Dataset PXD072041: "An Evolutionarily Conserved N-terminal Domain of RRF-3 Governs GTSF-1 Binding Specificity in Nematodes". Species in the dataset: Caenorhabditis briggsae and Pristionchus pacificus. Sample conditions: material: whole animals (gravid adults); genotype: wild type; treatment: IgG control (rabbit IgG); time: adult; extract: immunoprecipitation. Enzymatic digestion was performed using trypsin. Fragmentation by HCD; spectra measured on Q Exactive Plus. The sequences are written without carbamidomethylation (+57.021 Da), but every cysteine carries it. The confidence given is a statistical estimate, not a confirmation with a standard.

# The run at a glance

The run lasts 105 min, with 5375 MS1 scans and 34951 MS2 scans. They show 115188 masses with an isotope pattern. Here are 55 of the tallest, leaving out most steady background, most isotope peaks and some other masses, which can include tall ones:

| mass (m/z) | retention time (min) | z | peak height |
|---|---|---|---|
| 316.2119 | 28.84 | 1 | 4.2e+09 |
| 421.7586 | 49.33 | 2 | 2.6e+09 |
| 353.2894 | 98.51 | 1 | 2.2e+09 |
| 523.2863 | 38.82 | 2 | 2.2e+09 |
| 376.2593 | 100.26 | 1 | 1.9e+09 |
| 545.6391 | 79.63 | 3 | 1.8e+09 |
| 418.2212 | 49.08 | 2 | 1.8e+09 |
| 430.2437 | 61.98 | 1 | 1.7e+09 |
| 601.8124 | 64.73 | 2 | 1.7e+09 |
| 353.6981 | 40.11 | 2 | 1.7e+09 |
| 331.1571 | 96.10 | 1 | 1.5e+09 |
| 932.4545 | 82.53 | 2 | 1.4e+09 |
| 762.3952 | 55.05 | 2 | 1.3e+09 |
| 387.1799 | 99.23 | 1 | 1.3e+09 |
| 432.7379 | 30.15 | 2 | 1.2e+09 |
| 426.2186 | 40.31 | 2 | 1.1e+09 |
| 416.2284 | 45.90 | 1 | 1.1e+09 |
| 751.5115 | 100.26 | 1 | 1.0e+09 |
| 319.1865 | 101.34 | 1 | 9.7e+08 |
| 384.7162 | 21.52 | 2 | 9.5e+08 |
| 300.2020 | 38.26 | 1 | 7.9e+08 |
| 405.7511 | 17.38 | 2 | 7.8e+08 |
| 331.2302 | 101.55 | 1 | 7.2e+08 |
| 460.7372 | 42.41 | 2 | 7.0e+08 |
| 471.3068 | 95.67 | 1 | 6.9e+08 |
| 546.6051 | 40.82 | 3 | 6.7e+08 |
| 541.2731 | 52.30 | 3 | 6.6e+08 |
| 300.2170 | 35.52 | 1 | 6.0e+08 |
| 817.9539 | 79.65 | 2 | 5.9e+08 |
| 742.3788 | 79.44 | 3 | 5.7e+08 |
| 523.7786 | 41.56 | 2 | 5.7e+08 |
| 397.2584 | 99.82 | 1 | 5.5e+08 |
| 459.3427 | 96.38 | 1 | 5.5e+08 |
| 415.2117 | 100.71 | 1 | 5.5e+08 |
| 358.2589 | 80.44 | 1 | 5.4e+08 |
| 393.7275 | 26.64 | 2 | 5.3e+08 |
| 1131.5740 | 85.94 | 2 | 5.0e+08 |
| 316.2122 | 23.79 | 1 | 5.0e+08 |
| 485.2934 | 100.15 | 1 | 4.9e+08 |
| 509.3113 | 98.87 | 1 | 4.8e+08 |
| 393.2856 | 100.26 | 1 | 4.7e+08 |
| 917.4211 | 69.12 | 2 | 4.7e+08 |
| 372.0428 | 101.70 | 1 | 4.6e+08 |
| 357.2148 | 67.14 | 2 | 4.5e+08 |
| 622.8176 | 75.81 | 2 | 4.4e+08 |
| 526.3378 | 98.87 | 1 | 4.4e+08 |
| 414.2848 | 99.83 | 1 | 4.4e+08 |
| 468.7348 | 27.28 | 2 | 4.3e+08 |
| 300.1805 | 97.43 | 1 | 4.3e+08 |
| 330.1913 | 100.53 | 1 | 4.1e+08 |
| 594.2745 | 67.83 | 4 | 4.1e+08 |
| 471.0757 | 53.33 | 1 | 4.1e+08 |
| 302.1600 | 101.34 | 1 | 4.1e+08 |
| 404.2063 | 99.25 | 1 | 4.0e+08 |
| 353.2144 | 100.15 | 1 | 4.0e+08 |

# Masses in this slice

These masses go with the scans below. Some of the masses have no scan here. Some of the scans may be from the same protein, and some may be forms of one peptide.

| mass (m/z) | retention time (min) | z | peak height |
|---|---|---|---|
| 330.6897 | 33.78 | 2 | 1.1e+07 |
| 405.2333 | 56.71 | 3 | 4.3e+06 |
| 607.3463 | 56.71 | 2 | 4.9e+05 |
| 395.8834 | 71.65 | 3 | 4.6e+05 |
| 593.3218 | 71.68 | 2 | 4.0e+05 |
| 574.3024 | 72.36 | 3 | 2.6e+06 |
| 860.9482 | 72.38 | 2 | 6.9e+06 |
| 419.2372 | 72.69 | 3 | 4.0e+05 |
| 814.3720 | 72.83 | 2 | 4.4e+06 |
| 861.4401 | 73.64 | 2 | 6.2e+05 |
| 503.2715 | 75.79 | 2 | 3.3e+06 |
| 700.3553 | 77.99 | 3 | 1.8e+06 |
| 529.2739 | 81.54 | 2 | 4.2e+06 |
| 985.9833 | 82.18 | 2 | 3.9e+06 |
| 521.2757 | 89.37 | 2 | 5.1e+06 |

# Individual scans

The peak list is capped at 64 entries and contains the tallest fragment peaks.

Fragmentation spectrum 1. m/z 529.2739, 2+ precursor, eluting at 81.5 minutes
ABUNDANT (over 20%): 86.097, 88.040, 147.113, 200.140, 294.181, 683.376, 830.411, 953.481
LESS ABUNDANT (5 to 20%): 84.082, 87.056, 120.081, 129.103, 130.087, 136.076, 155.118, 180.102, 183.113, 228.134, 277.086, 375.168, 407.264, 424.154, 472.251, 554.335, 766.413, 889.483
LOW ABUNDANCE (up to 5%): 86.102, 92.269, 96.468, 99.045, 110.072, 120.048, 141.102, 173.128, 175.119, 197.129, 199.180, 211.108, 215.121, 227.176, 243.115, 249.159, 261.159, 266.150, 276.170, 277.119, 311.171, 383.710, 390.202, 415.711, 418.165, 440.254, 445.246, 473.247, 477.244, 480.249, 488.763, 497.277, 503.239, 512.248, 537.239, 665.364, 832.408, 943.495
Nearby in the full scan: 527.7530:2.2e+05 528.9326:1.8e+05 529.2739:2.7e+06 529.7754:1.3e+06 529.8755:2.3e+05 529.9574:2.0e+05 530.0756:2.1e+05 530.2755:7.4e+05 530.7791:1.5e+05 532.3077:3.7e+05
Proposed sequence: NLM[+15.9949]EFIFK
Estimated probability: 99%
Runners-up: none
Protein: Ribosomal protein L19 (WBGene00111207, A0A4X3NIH5, Pristionchus pacificus)
Annotated peaks: y1 at 147.113; y2 at 294.181; y3 at 407.264; y4 at 554.335; y5 at 683.376; y6 at 830.411; y6 2+ at 415.711; y7 at 943.495; y7 2+ at 472.251; b2 at 228.134; b3 at 375.168; y1-H2O at 129.103; y1-NH3 at 130.087; y2-H2O at 276.170; y5-H2O at 665.364; y6-CH4SO at 766.413; y6-CH4SO 2+ at 383.710; y7-CH4SO 2+ at 440.254; b2-NH3 at 211.108; b3-CH4SO at 311.171; a1 at 87.056; a2 at 200.140; parent-CH4SO 2+ at 497.277; int(FI) at 261.159; int(M[+15.9949]E) at 277.086; int(EF) at 277.119; int(EFI) at 390.202; int(M[+15.9949]EF) at 424.154; int(LM[+15.9949]EF) at 537.239; imm. K-NH3 at 84.082; imm. L/I at 86.097; imm. F at 120.081

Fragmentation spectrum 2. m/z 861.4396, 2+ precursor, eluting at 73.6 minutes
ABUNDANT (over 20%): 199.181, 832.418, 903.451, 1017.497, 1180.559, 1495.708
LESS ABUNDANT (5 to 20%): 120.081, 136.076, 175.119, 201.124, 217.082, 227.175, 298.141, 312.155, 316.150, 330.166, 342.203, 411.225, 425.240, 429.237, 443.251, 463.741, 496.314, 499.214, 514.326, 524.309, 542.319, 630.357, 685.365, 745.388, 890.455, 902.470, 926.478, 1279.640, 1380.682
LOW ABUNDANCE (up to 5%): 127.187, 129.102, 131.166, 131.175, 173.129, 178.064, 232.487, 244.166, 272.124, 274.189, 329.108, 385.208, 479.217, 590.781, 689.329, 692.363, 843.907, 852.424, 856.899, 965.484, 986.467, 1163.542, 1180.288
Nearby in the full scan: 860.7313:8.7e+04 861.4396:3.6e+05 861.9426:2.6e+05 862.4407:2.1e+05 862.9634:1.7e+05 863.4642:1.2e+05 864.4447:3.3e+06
Proposed sequence: IIDTVYNASN[+0.9840]NELVR
Estimated probability: 95%
Runners-up: none
Protein: 40S ribosomal protein S8 (WBGene00108056, A0A8R1UBR8, Pristionchus pacificus)
Annotated peaks: y1 at 175.119; y2 at 274.189; y5 at 630.357; y6 at 745.388; y7 at 832.418; y8 at 903.451; y9 at 1017.497; y10 at 1180.559; y10 2+ at 590.781; y11 at 1279.640; y12 at 1380.682; y13 at 1495.708; b2 at 227.175; b3 at 342.203; b4 at 443.251; b5 at 542.319; b8 at 890.455; y10-NH3 at 1163.542; b4-H2O at 425.240; b5-H2O at 524.309; a2 at 199.181; a5 at 514.326; int(TV-CO) at 173.129; int(TV) at 201.124; int(DT) at 217.082; int(DTV-H2O) at 298.141; int(IDT-H2O) at 312.155; int(DTV) at 316.150; int(IDT) at 330.166; int(IDTV) at 429.237; int(DTVY) at 479.217; imm. Y at 136.076

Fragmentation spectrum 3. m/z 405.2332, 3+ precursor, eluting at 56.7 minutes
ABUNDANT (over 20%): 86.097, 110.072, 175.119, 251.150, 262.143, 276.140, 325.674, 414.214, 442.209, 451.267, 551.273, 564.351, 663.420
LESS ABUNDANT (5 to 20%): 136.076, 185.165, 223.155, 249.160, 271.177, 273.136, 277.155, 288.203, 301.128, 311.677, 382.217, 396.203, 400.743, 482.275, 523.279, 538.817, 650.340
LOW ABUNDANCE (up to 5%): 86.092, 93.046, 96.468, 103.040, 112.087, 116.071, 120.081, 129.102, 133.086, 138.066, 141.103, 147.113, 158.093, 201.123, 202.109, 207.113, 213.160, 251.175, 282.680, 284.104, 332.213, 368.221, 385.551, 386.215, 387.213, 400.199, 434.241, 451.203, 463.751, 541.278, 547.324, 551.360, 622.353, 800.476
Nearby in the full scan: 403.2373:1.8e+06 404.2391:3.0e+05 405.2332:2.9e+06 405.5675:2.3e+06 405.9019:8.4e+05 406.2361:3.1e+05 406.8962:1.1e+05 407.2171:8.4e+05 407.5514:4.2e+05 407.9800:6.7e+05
Proposed sequence: HLYHVLYLR
Estimated probability: 99%
Runners-up: none
Protein: Ribosomal protein L19 (WBGene00111207, A0A4X3NIH5, Pristionchus pacificus)
Annotated peaks: y1 at 175.119; y2 at 288.203; y3 at 451.267; y4 at 564.351; y4 2+ at 282.680; y5 at 663.420; y5 2+ at 332.213; y6 at 800.476; y6 2+ at 400.743; y7 2+ at 482.275; y8 2+ at 538.817; b2 at 251.150; b3 at 414.214; b4 at 551.273; b4 2+ at 276.140; b5 at 650.340; b5 2+ at 325.674; b6 2+ at 382.217; b7 2+ at 463.751; y1-NH3 at 158.093; y2-NH3 at 271.177; y3-NH3 at 434.241; y4-NH3 at 547.324; b3-H2O at 396.203; a2 at 223.155; a3 at 386.215; a4 at 523.279; int(VL-CO) at 185.165; int(VL) at 213.160; int(LY-CO) at 249.160; int(YH-CO) at 273.136; int(LY) at 277.155; int(YH) at 301.128; int(YHV) at 400.199; imm. L/I at 86.097; imm. H at 110.072; imm. R-NH3 at 112.087; imm. Y at 136.076

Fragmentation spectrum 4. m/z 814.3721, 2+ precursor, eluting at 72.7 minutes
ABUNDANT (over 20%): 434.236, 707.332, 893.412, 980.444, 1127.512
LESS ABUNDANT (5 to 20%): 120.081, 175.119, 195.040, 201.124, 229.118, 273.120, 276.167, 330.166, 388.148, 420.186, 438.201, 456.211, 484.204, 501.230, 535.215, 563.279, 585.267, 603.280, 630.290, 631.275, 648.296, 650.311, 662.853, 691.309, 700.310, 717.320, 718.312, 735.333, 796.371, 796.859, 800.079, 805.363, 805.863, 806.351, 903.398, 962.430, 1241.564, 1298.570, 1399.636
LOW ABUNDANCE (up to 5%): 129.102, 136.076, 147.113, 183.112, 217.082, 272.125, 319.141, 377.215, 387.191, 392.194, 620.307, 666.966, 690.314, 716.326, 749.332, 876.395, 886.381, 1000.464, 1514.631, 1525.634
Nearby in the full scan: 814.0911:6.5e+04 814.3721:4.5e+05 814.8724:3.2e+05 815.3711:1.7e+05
Proposed sequence: LDTGNFSWGSEGTTR
Estimated probability: 99%
Runners-up: none
Protein: 40S ribosomal protein S8 (WBGene00108056, A0A8R1UBR8, Pristionchus pacificus)
Annotated peaks: y1 at 175.119; y2 at 276.167; y3 at 377.215; y4 at 434.236; y5 at 563.279; y6 at 650.311; y7 at 707.332; y8 at 893.412; y9 at 980.444; y10 at 1127.512; y11 at 1241.564; y12 at 1298.570; y13 at 1399.636; y13 2+ at 700.310; b2 at 229.118; b3 at 330.166; b4 at 387.191; b5 at 501.230; b6 at 648.296; b7 at 735.333; y8-H2O 2+ at 438.201; y9-H2O at 962.430; y13-H2O 2+ at 691.309; b5-NH3 at 484.204; b6-H2O at 630.290; b6-NH3 at 631.275; b7-H2O at 717.320; b8-H2O at 903.398; a2 at 201.124; a6 at 620.307; parent-H2O 2+ at 805.363; parent-NH3 2+ at 805.863; int(DT) at 217.082; int(TGN) at 273.120; int(GNF) at 319.141; int(DTGN) at 388.148; int(TGNF) at 420.186; imm. F at 120.081

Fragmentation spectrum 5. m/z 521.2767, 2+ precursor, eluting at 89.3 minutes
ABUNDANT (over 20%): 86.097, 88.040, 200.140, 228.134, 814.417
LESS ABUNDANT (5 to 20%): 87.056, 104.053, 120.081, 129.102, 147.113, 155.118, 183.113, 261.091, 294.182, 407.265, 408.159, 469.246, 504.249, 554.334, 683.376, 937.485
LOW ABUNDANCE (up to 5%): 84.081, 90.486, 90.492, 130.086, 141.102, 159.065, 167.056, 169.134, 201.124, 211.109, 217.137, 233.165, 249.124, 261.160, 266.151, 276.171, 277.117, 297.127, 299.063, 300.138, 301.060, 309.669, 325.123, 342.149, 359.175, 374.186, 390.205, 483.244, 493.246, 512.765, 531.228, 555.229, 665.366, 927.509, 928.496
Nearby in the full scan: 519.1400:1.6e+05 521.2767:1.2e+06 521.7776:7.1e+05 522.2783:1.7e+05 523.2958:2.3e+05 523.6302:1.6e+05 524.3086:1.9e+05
Against scan 1, this peptide measures about 15.99 Da lighter. The peaks in common include that scan's b2, y1, y2, y3, y4 and y5. Moved by the same mass: scan 1's b3 to 359.175, y6 to 814.417, y7 to 927.509.
Proposed sequence: NLMEFIFK
Estimated probability: 99%
Runners-up: none
Protein: Ribosomal protein L19 (WBGene00111207, A0A4X3NIH5, Pristionchus pacificus)
Annotated peaks: y1 at 147.113; y2 at 294.182; y3 at 407.265; y4 at 554.334; y5 at 683.376; y6 at 814.417; y7 at 927.509; b2 at 228.134; b3 at 359.175; y1-H2O at 129.102; y1-NH3 at 130.086; y2-H2O at 276.171; y5-H2O at 665.366; b2-NH3 at 211.109; b3-NH3 at 342.149; a1 at 87.056; a2 at 200.140; parent-NH3 2+ at 512.765; int(FI-CO) at 233.165; int(EF-CO) at 249.124; int(ME) at 261.091; int(FI) at 261.160; int(EF) at 277.117; int(EFI) at 390.205; int(MEF) at 408.159; imm. K-NH3 at 84.081; imm. L/I at 86.097; imm. M at 104.053; imm. F at 120.081

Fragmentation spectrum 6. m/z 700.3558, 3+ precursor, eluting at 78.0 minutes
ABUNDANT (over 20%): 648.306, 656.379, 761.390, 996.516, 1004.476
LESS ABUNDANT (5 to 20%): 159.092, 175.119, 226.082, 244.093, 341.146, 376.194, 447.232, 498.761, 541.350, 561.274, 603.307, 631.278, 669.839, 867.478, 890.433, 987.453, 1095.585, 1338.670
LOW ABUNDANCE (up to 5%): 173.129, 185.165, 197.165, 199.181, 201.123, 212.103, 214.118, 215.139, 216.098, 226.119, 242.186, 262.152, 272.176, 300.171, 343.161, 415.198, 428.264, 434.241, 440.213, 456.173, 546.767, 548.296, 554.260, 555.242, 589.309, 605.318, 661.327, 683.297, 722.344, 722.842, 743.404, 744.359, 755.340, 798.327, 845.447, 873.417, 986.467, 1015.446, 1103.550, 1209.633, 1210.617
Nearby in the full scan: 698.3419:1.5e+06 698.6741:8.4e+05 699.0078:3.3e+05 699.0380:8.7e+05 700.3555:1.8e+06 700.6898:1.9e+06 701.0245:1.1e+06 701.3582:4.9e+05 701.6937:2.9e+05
Proposed sequence: KIWLDPNEVNEISNANSR
Estimated probability: 99%
Runners-up: none
Protein: Ribosomal protein L19 (WBGene00111207, A0A4X3NIH5, Pristionchus pacificus)
Annotated peaks: y1 at 175.119; y2 at 262.152; y3 at 376.194; y4 at 447.232; y5 at 561.274; y6 at 648.306; y7 at 761.390; y8 at 890.433; y9 at 1004.476; y10 at 1103.550; y13 2+ at 722.344; b2 at 242.186; b3 at 428.264; b4 at 541.350; b5 at 656.379; b7 at 867.478; b7 2+ at 434.241; b8 at 996.516; b8 2+ at 498.761; b9 at 1095.585; b9 2+ at 548.296; b10 at 1209.633; b10 2+ at 605.318; b11 at 1338.670; b11 2+ at 669.839; y6-NH3 at 631.278; y7-NH3 at 744.359; y9-H2O at 986.467; y9-NH3 at 987.453; b11-NH3 2+ at 661.327; int(IS-CO) at 173.129; int(IS) at 201.123; int(PN) at 212.103; int(VN) at 214.118; int(NE-CO) at 216.098; int(NE-H2O) at 226.082; int(NE) at 244.093; int(IW-CO) at 272.176; int(IW) at 300.171; int(PNE) at 341.146; int(NEV) at 343.161; int(WLD) at 415.198; int(LDPN) at 440.213; int(DPNE) at 456.173; int(PNEVN) at 554.260; int(PNEVNE) at 683.297; imm. W at 159.092; y13 2+ 13C at 722.842

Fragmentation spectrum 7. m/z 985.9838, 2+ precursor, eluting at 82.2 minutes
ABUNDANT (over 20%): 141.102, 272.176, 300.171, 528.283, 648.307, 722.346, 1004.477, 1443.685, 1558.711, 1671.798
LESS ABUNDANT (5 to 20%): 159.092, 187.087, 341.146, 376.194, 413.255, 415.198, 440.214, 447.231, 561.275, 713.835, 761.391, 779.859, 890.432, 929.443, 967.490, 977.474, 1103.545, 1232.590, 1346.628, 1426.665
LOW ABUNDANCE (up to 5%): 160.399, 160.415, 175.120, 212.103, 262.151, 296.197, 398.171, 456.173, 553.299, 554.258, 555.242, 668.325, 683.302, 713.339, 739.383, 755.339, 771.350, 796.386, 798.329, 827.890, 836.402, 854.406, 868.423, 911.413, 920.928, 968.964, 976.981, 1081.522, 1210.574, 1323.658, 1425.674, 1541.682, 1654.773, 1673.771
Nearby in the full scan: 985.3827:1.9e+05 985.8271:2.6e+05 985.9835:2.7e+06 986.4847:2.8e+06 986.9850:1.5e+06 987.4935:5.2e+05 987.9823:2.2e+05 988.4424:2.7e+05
Compared with scan 6, the neutral mass is about 128.09 Da lighter. The peaks in common include scan 6's y4, y5, y6, y7, y8, y9, y10 and y13 2+. Shifted by that mass: that scan's b3 to 300.171 (b2 here), b4 to 413.255 (b3 here), b5 to 528.283 (b4 here), b7 to 739.383 (b6 here), b8 to 868.423 (b7 here).
Proposed sequence: IWLDPNEVNEISNANSR
Estimated probability: 99%
Runners-up: none
Protein: Ribosomal protein L19 (WBGene00111207, A0A4X3NIH5, Pristionchus pacificus)
Annotated peaks: y1 at 175.120; y2 at 262.151; y3 at 376.194; y4 at 447.231; y5 at 561.275; y6 at 648.307; y7 at 761.391; y8 at 890.432; y9 at 1004.477; y10 at 1103.545; y11 at 1232.590; y12 at 1346.628; y13 at 1443.685; y13 2+ at 722.346; y14 at 1558.711; y14 2+ at 779.859; y15 at 1671.798; y15 2+ at 836.402; y16 2+ at 929.443; b2 at 300.171; b3 at 413.255; b4 at 528.283; b6 at 739.383; b7 at 868.423; b8 at 967.490; b10 at 1210.574; b11 at 1323.658; y13-H2O at 1425.674; y13-NH3 at 1426.665; y13-H2O 2+ at 713.339; y13-NH3 2+ at 713.835; y14-NH3 at 1541.682; y14-NH3 2+ at 771.350; y15-NH3 at 1654.773; y15-NH3 2+ at 827.890; y16-NH3 2+ at 920.928; a2 at 272.176; parent-H2O 2+ at 976.981; parent-NH3 2+ at 977.474; int(PN) at 212.103; int(PNE) at 341.146; int(WLD) at 415.198; int(LDPN) at 440.214; int(DPNE) at 456.173; int(PNEVN) at 554.258; int(PNEVNE) at 683.302; imm. W at 159.092

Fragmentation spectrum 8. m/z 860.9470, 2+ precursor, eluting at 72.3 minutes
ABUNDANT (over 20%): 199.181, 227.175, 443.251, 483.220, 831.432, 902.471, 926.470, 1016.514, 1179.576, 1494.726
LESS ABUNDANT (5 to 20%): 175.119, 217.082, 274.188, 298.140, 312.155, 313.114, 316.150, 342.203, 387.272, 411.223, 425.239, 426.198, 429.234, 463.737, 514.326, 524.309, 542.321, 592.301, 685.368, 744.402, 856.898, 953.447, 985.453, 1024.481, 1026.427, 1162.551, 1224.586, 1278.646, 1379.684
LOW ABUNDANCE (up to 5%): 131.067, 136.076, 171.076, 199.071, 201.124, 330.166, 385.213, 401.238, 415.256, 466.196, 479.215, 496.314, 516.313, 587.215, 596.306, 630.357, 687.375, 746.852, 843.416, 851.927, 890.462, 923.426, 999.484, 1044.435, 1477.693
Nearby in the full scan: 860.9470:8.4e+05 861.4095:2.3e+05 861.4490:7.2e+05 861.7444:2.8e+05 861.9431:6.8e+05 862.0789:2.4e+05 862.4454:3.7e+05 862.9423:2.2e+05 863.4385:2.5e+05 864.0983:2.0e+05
Compared with scan 2, this peptide measures about 0.99 Da lighter. The peaks in common include that scan's b2, b3, b4, b5, b8, y1, y2 and y5. Moved by the same mass: that scan's y6 to 744.402, y7 to 831.432, y8 to 902.471, y9 to 1016.514, y10 to 1179.576.
Proposed sequence: IIDTVYNASNNELVR
Estimated probability: 99%
Runners-up: none
Protein: 40S ribosomal protein S8 (WBGene00108056, A0A8R1UBR8, Pristionchus pacificus)
Annotated peaks: y1 at 175.119; y2 at 274.188; y3 at 387.272; y4 at 516.313; y5 at 630.357; y6 at 744.402; y7 at 831.432; y8 at 902.471; y9 at 1016.514; y10 at 1179.576; y11 at 1278.646; y12 at 1379.684; y13 at 1494.726; b2 at 227.175; b3 at 342.203; b4 at 443.251; b5 at 542.321; b8 at 890.462; y9-NH3 at 999.484; y10-NH3 at 1162.551; y13-NH3 at 1477.693; b4-H2O at 425.239; b5-H2O at 524.309; b6-H2O at 687.375; a2 at 199.181; a4 at 415.256; a5 at 514.326; int(DT-H2O) at 199.071; int(TV) at 201.124; int(DT) at 217.082; int(DTV-H2O) at 298.140; int(IDT-H2O) at 312.155; int(DTV) at 316.150; int(IDT) at 330.166; int(IDTV) at 429.234; int(DTVY) at 479.215; imm. Y at 136.076

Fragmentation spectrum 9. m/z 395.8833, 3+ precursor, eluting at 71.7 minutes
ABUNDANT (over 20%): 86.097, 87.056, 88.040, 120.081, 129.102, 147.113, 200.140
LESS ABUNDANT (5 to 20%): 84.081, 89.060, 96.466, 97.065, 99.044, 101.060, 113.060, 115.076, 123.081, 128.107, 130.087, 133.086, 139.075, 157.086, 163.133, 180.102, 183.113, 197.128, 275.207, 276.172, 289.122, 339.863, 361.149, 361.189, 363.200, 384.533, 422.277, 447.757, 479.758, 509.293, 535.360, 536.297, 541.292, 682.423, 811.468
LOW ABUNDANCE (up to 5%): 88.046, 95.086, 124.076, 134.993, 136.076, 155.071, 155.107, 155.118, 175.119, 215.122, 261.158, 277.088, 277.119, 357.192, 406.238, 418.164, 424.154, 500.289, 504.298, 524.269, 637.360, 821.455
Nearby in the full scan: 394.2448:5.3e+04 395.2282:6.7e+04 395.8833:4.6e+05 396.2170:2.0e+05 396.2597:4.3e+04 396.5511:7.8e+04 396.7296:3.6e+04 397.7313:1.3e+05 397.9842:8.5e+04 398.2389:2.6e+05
Compared with scan 1, this peptide measures about 128.09 Da heavier. Recurring here: scan 1's y1. Shifted by that mass, divided by the ion's charge: scan 1's y2 to 422.277 (y3 here), y3 to 535.360 (y4 here), y4 to 682.423 (y5 here), y5 to 811.468 (y6 here), y6 2+ to 479.758 (y7 2+ here).
Proposed sequence: NLM[+15.9949]EFIFKK
Estimated probability: 99%
Runners-up: none
Protein: Ribosomal protein L19 (WBGene00111207, A0A4X3NIH5, Pristionchus pacificus)
Annotated peaks: y1 at 147.113; y2 at 275.207; y3 at 422.277; y4 at 535.360; y5 at 682.423; y6 at 811.468; y6 2+ at 406.238; y7 2+ at 479.758; y8 2+ at 536.297; y1-H2O at 129.102; y1-NH3 at 130.087; y7-CH4SO 2+ at 447.757; y8-CH4SO 2+ at 504.298; a1 at 87.056; a2 at 200.140; int(M[+15.9949]EF) at 424.154; imm. K-NH3 at 84.081; imm. L/I at 86.097; imm. F at 120.081

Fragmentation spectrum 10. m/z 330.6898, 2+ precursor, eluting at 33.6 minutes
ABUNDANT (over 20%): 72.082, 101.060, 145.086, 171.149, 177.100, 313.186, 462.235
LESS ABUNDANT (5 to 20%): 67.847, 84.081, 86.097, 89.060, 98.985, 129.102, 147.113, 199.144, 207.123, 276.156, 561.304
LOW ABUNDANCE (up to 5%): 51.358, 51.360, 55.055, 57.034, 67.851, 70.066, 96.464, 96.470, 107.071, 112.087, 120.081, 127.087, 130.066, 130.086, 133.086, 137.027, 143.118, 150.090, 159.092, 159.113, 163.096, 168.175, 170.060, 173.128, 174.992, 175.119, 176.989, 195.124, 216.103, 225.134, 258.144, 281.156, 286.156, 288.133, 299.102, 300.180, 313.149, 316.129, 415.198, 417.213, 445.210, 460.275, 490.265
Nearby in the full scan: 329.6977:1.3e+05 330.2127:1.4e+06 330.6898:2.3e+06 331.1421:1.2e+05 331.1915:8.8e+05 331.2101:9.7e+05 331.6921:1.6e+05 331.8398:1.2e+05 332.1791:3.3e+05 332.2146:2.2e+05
Proposed sequence: none found

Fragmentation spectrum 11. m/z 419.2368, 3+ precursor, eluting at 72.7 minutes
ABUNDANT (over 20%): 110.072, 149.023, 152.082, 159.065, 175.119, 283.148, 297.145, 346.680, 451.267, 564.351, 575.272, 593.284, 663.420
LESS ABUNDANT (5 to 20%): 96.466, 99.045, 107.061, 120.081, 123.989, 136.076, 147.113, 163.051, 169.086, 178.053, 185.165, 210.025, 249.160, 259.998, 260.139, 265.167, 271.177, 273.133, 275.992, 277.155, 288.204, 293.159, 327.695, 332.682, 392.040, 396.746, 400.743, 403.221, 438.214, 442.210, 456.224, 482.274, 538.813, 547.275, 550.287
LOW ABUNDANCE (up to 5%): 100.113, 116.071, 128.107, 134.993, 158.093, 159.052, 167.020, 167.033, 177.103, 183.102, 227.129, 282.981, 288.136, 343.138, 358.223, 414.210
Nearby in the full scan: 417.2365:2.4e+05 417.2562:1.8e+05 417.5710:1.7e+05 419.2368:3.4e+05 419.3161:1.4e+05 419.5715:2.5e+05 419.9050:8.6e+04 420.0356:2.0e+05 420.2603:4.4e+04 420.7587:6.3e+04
Against scan 3, this peptide measures about 42.01 Da heavier. The peaks in common include that scan's y1, y2, y3, y4, y5, y6 2+, y7 2+ and y8 2+. Shifted by that mass, divided by the ion's charge: scan 3's b2 to 293.159, b3 to 456.224, b4 to 593.284, b4 2+ to 297.145, b5 2+ to 346.680.
Proposed sequence: [+42.0106]-HLYHVLYLR
Estimated probability: 80%
Runners-up: another sequence or form (20%)
Protein: Ribosomal protein L19 (WBGene00111207, A0A4X3NIH5, Pristionchus pacificus), if the peptide is right
Annotated peaks: y1 at 175.119; y2 at 288.204; y3 at 451.267; y4 at 564.351; y5 at 663.420; y6 2+ at 400.743; y7 2+ at 482.274; y8 2+ at 538.813; b2 at 293.159; b3 at 456.224; b4 at 593.284; b4 2+ at 297.145; b5 2+ at 346.680; b6 2+ at 403.221; y1-NH3 at 158.093; y2-NH3 at 271.177; b3-H2O at 438.214; b4-H2O at 575.272; a1 at 152.082; a2 at 265.167; int(LY-CO) at 249.160; int(LY) at 277.155; imm. H at 110.072; imm. Y at 136.076

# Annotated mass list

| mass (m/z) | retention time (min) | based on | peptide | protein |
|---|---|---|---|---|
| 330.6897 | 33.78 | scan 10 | unlabelled | - |
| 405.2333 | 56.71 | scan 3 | HLYHVLYLR | Ribosomal protein L19 (A0A4X3NIH5) |
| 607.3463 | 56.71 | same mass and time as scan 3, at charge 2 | HLYHVLYLR | Ribosomal protein L19 (A0A4X3NIH5) |
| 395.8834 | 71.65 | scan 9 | NLM[+15.9949]EFIFKK | Ribosomal protein L19 (A0A4X3NIH5) |
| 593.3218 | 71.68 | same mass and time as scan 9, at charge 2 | NLM[+15.9949]EFIFKK | Ribosomal protein L19 (A0A4X3NIH5) |
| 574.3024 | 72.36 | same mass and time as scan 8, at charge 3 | IIDTVYNASNNELVR | 40S ribosomal protein S8 (A0A8R1UBR8) |
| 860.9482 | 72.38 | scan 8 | IIDTVYNASNNELVR | 40S ribosomal protein S8 (A0A8R1UBR8) |
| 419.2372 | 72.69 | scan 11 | [+42.0106]-HLYHVLYLR (uncertain) | Ribosomal protein L19 (A0A4X3NIH5), if the peptide is right |
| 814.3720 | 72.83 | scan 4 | LDTGNFSWGSEGTTR | 40S ribosomal protein S8 (A0A8R1UBR8) |
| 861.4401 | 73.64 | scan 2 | IIDTVYNASN[+0.9840]NELVR | 40S ribosomal protein S8 (A0A8R1UBR8) |
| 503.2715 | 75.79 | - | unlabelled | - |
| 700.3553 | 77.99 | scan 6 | KIWLDPNEVNEISNANSR | Ribosomal protein L19 (A0A4X3NIH5) |
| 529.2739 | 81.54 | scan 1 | NLM[+15.9949]EFIFK | Ribosomal protein L19 (A0A4X3NIH5) |
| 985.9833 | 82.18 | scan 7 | IWLDPNEVNEISNANSR | Ribosomal protein L19 (A0A4X3NIH5) |
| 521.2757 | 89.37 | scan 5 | NLMEFIFK | Ribosomal protein L19 (A0A4X3NIH5) |

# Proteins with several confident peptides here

- Scans 1, 3, 5, 6, 7 and 9: 5 peptides of Ribosomal protein L19 (WBGene00111207, A0A4X3NIH5, Pristionchus pacificus). These scans cover residues 23-40, 120-128 and 139-147 of its 200 residues. Scan 11 may belong here too.
- Scans 2, 4 and 8: 2 peptides of 40S ribosomal protein S8 (WBGene00108056, A0A8R1UBR8, Pristionchus pacificus). These scans cover residues 60-74 and 78-92 of its 204 residues.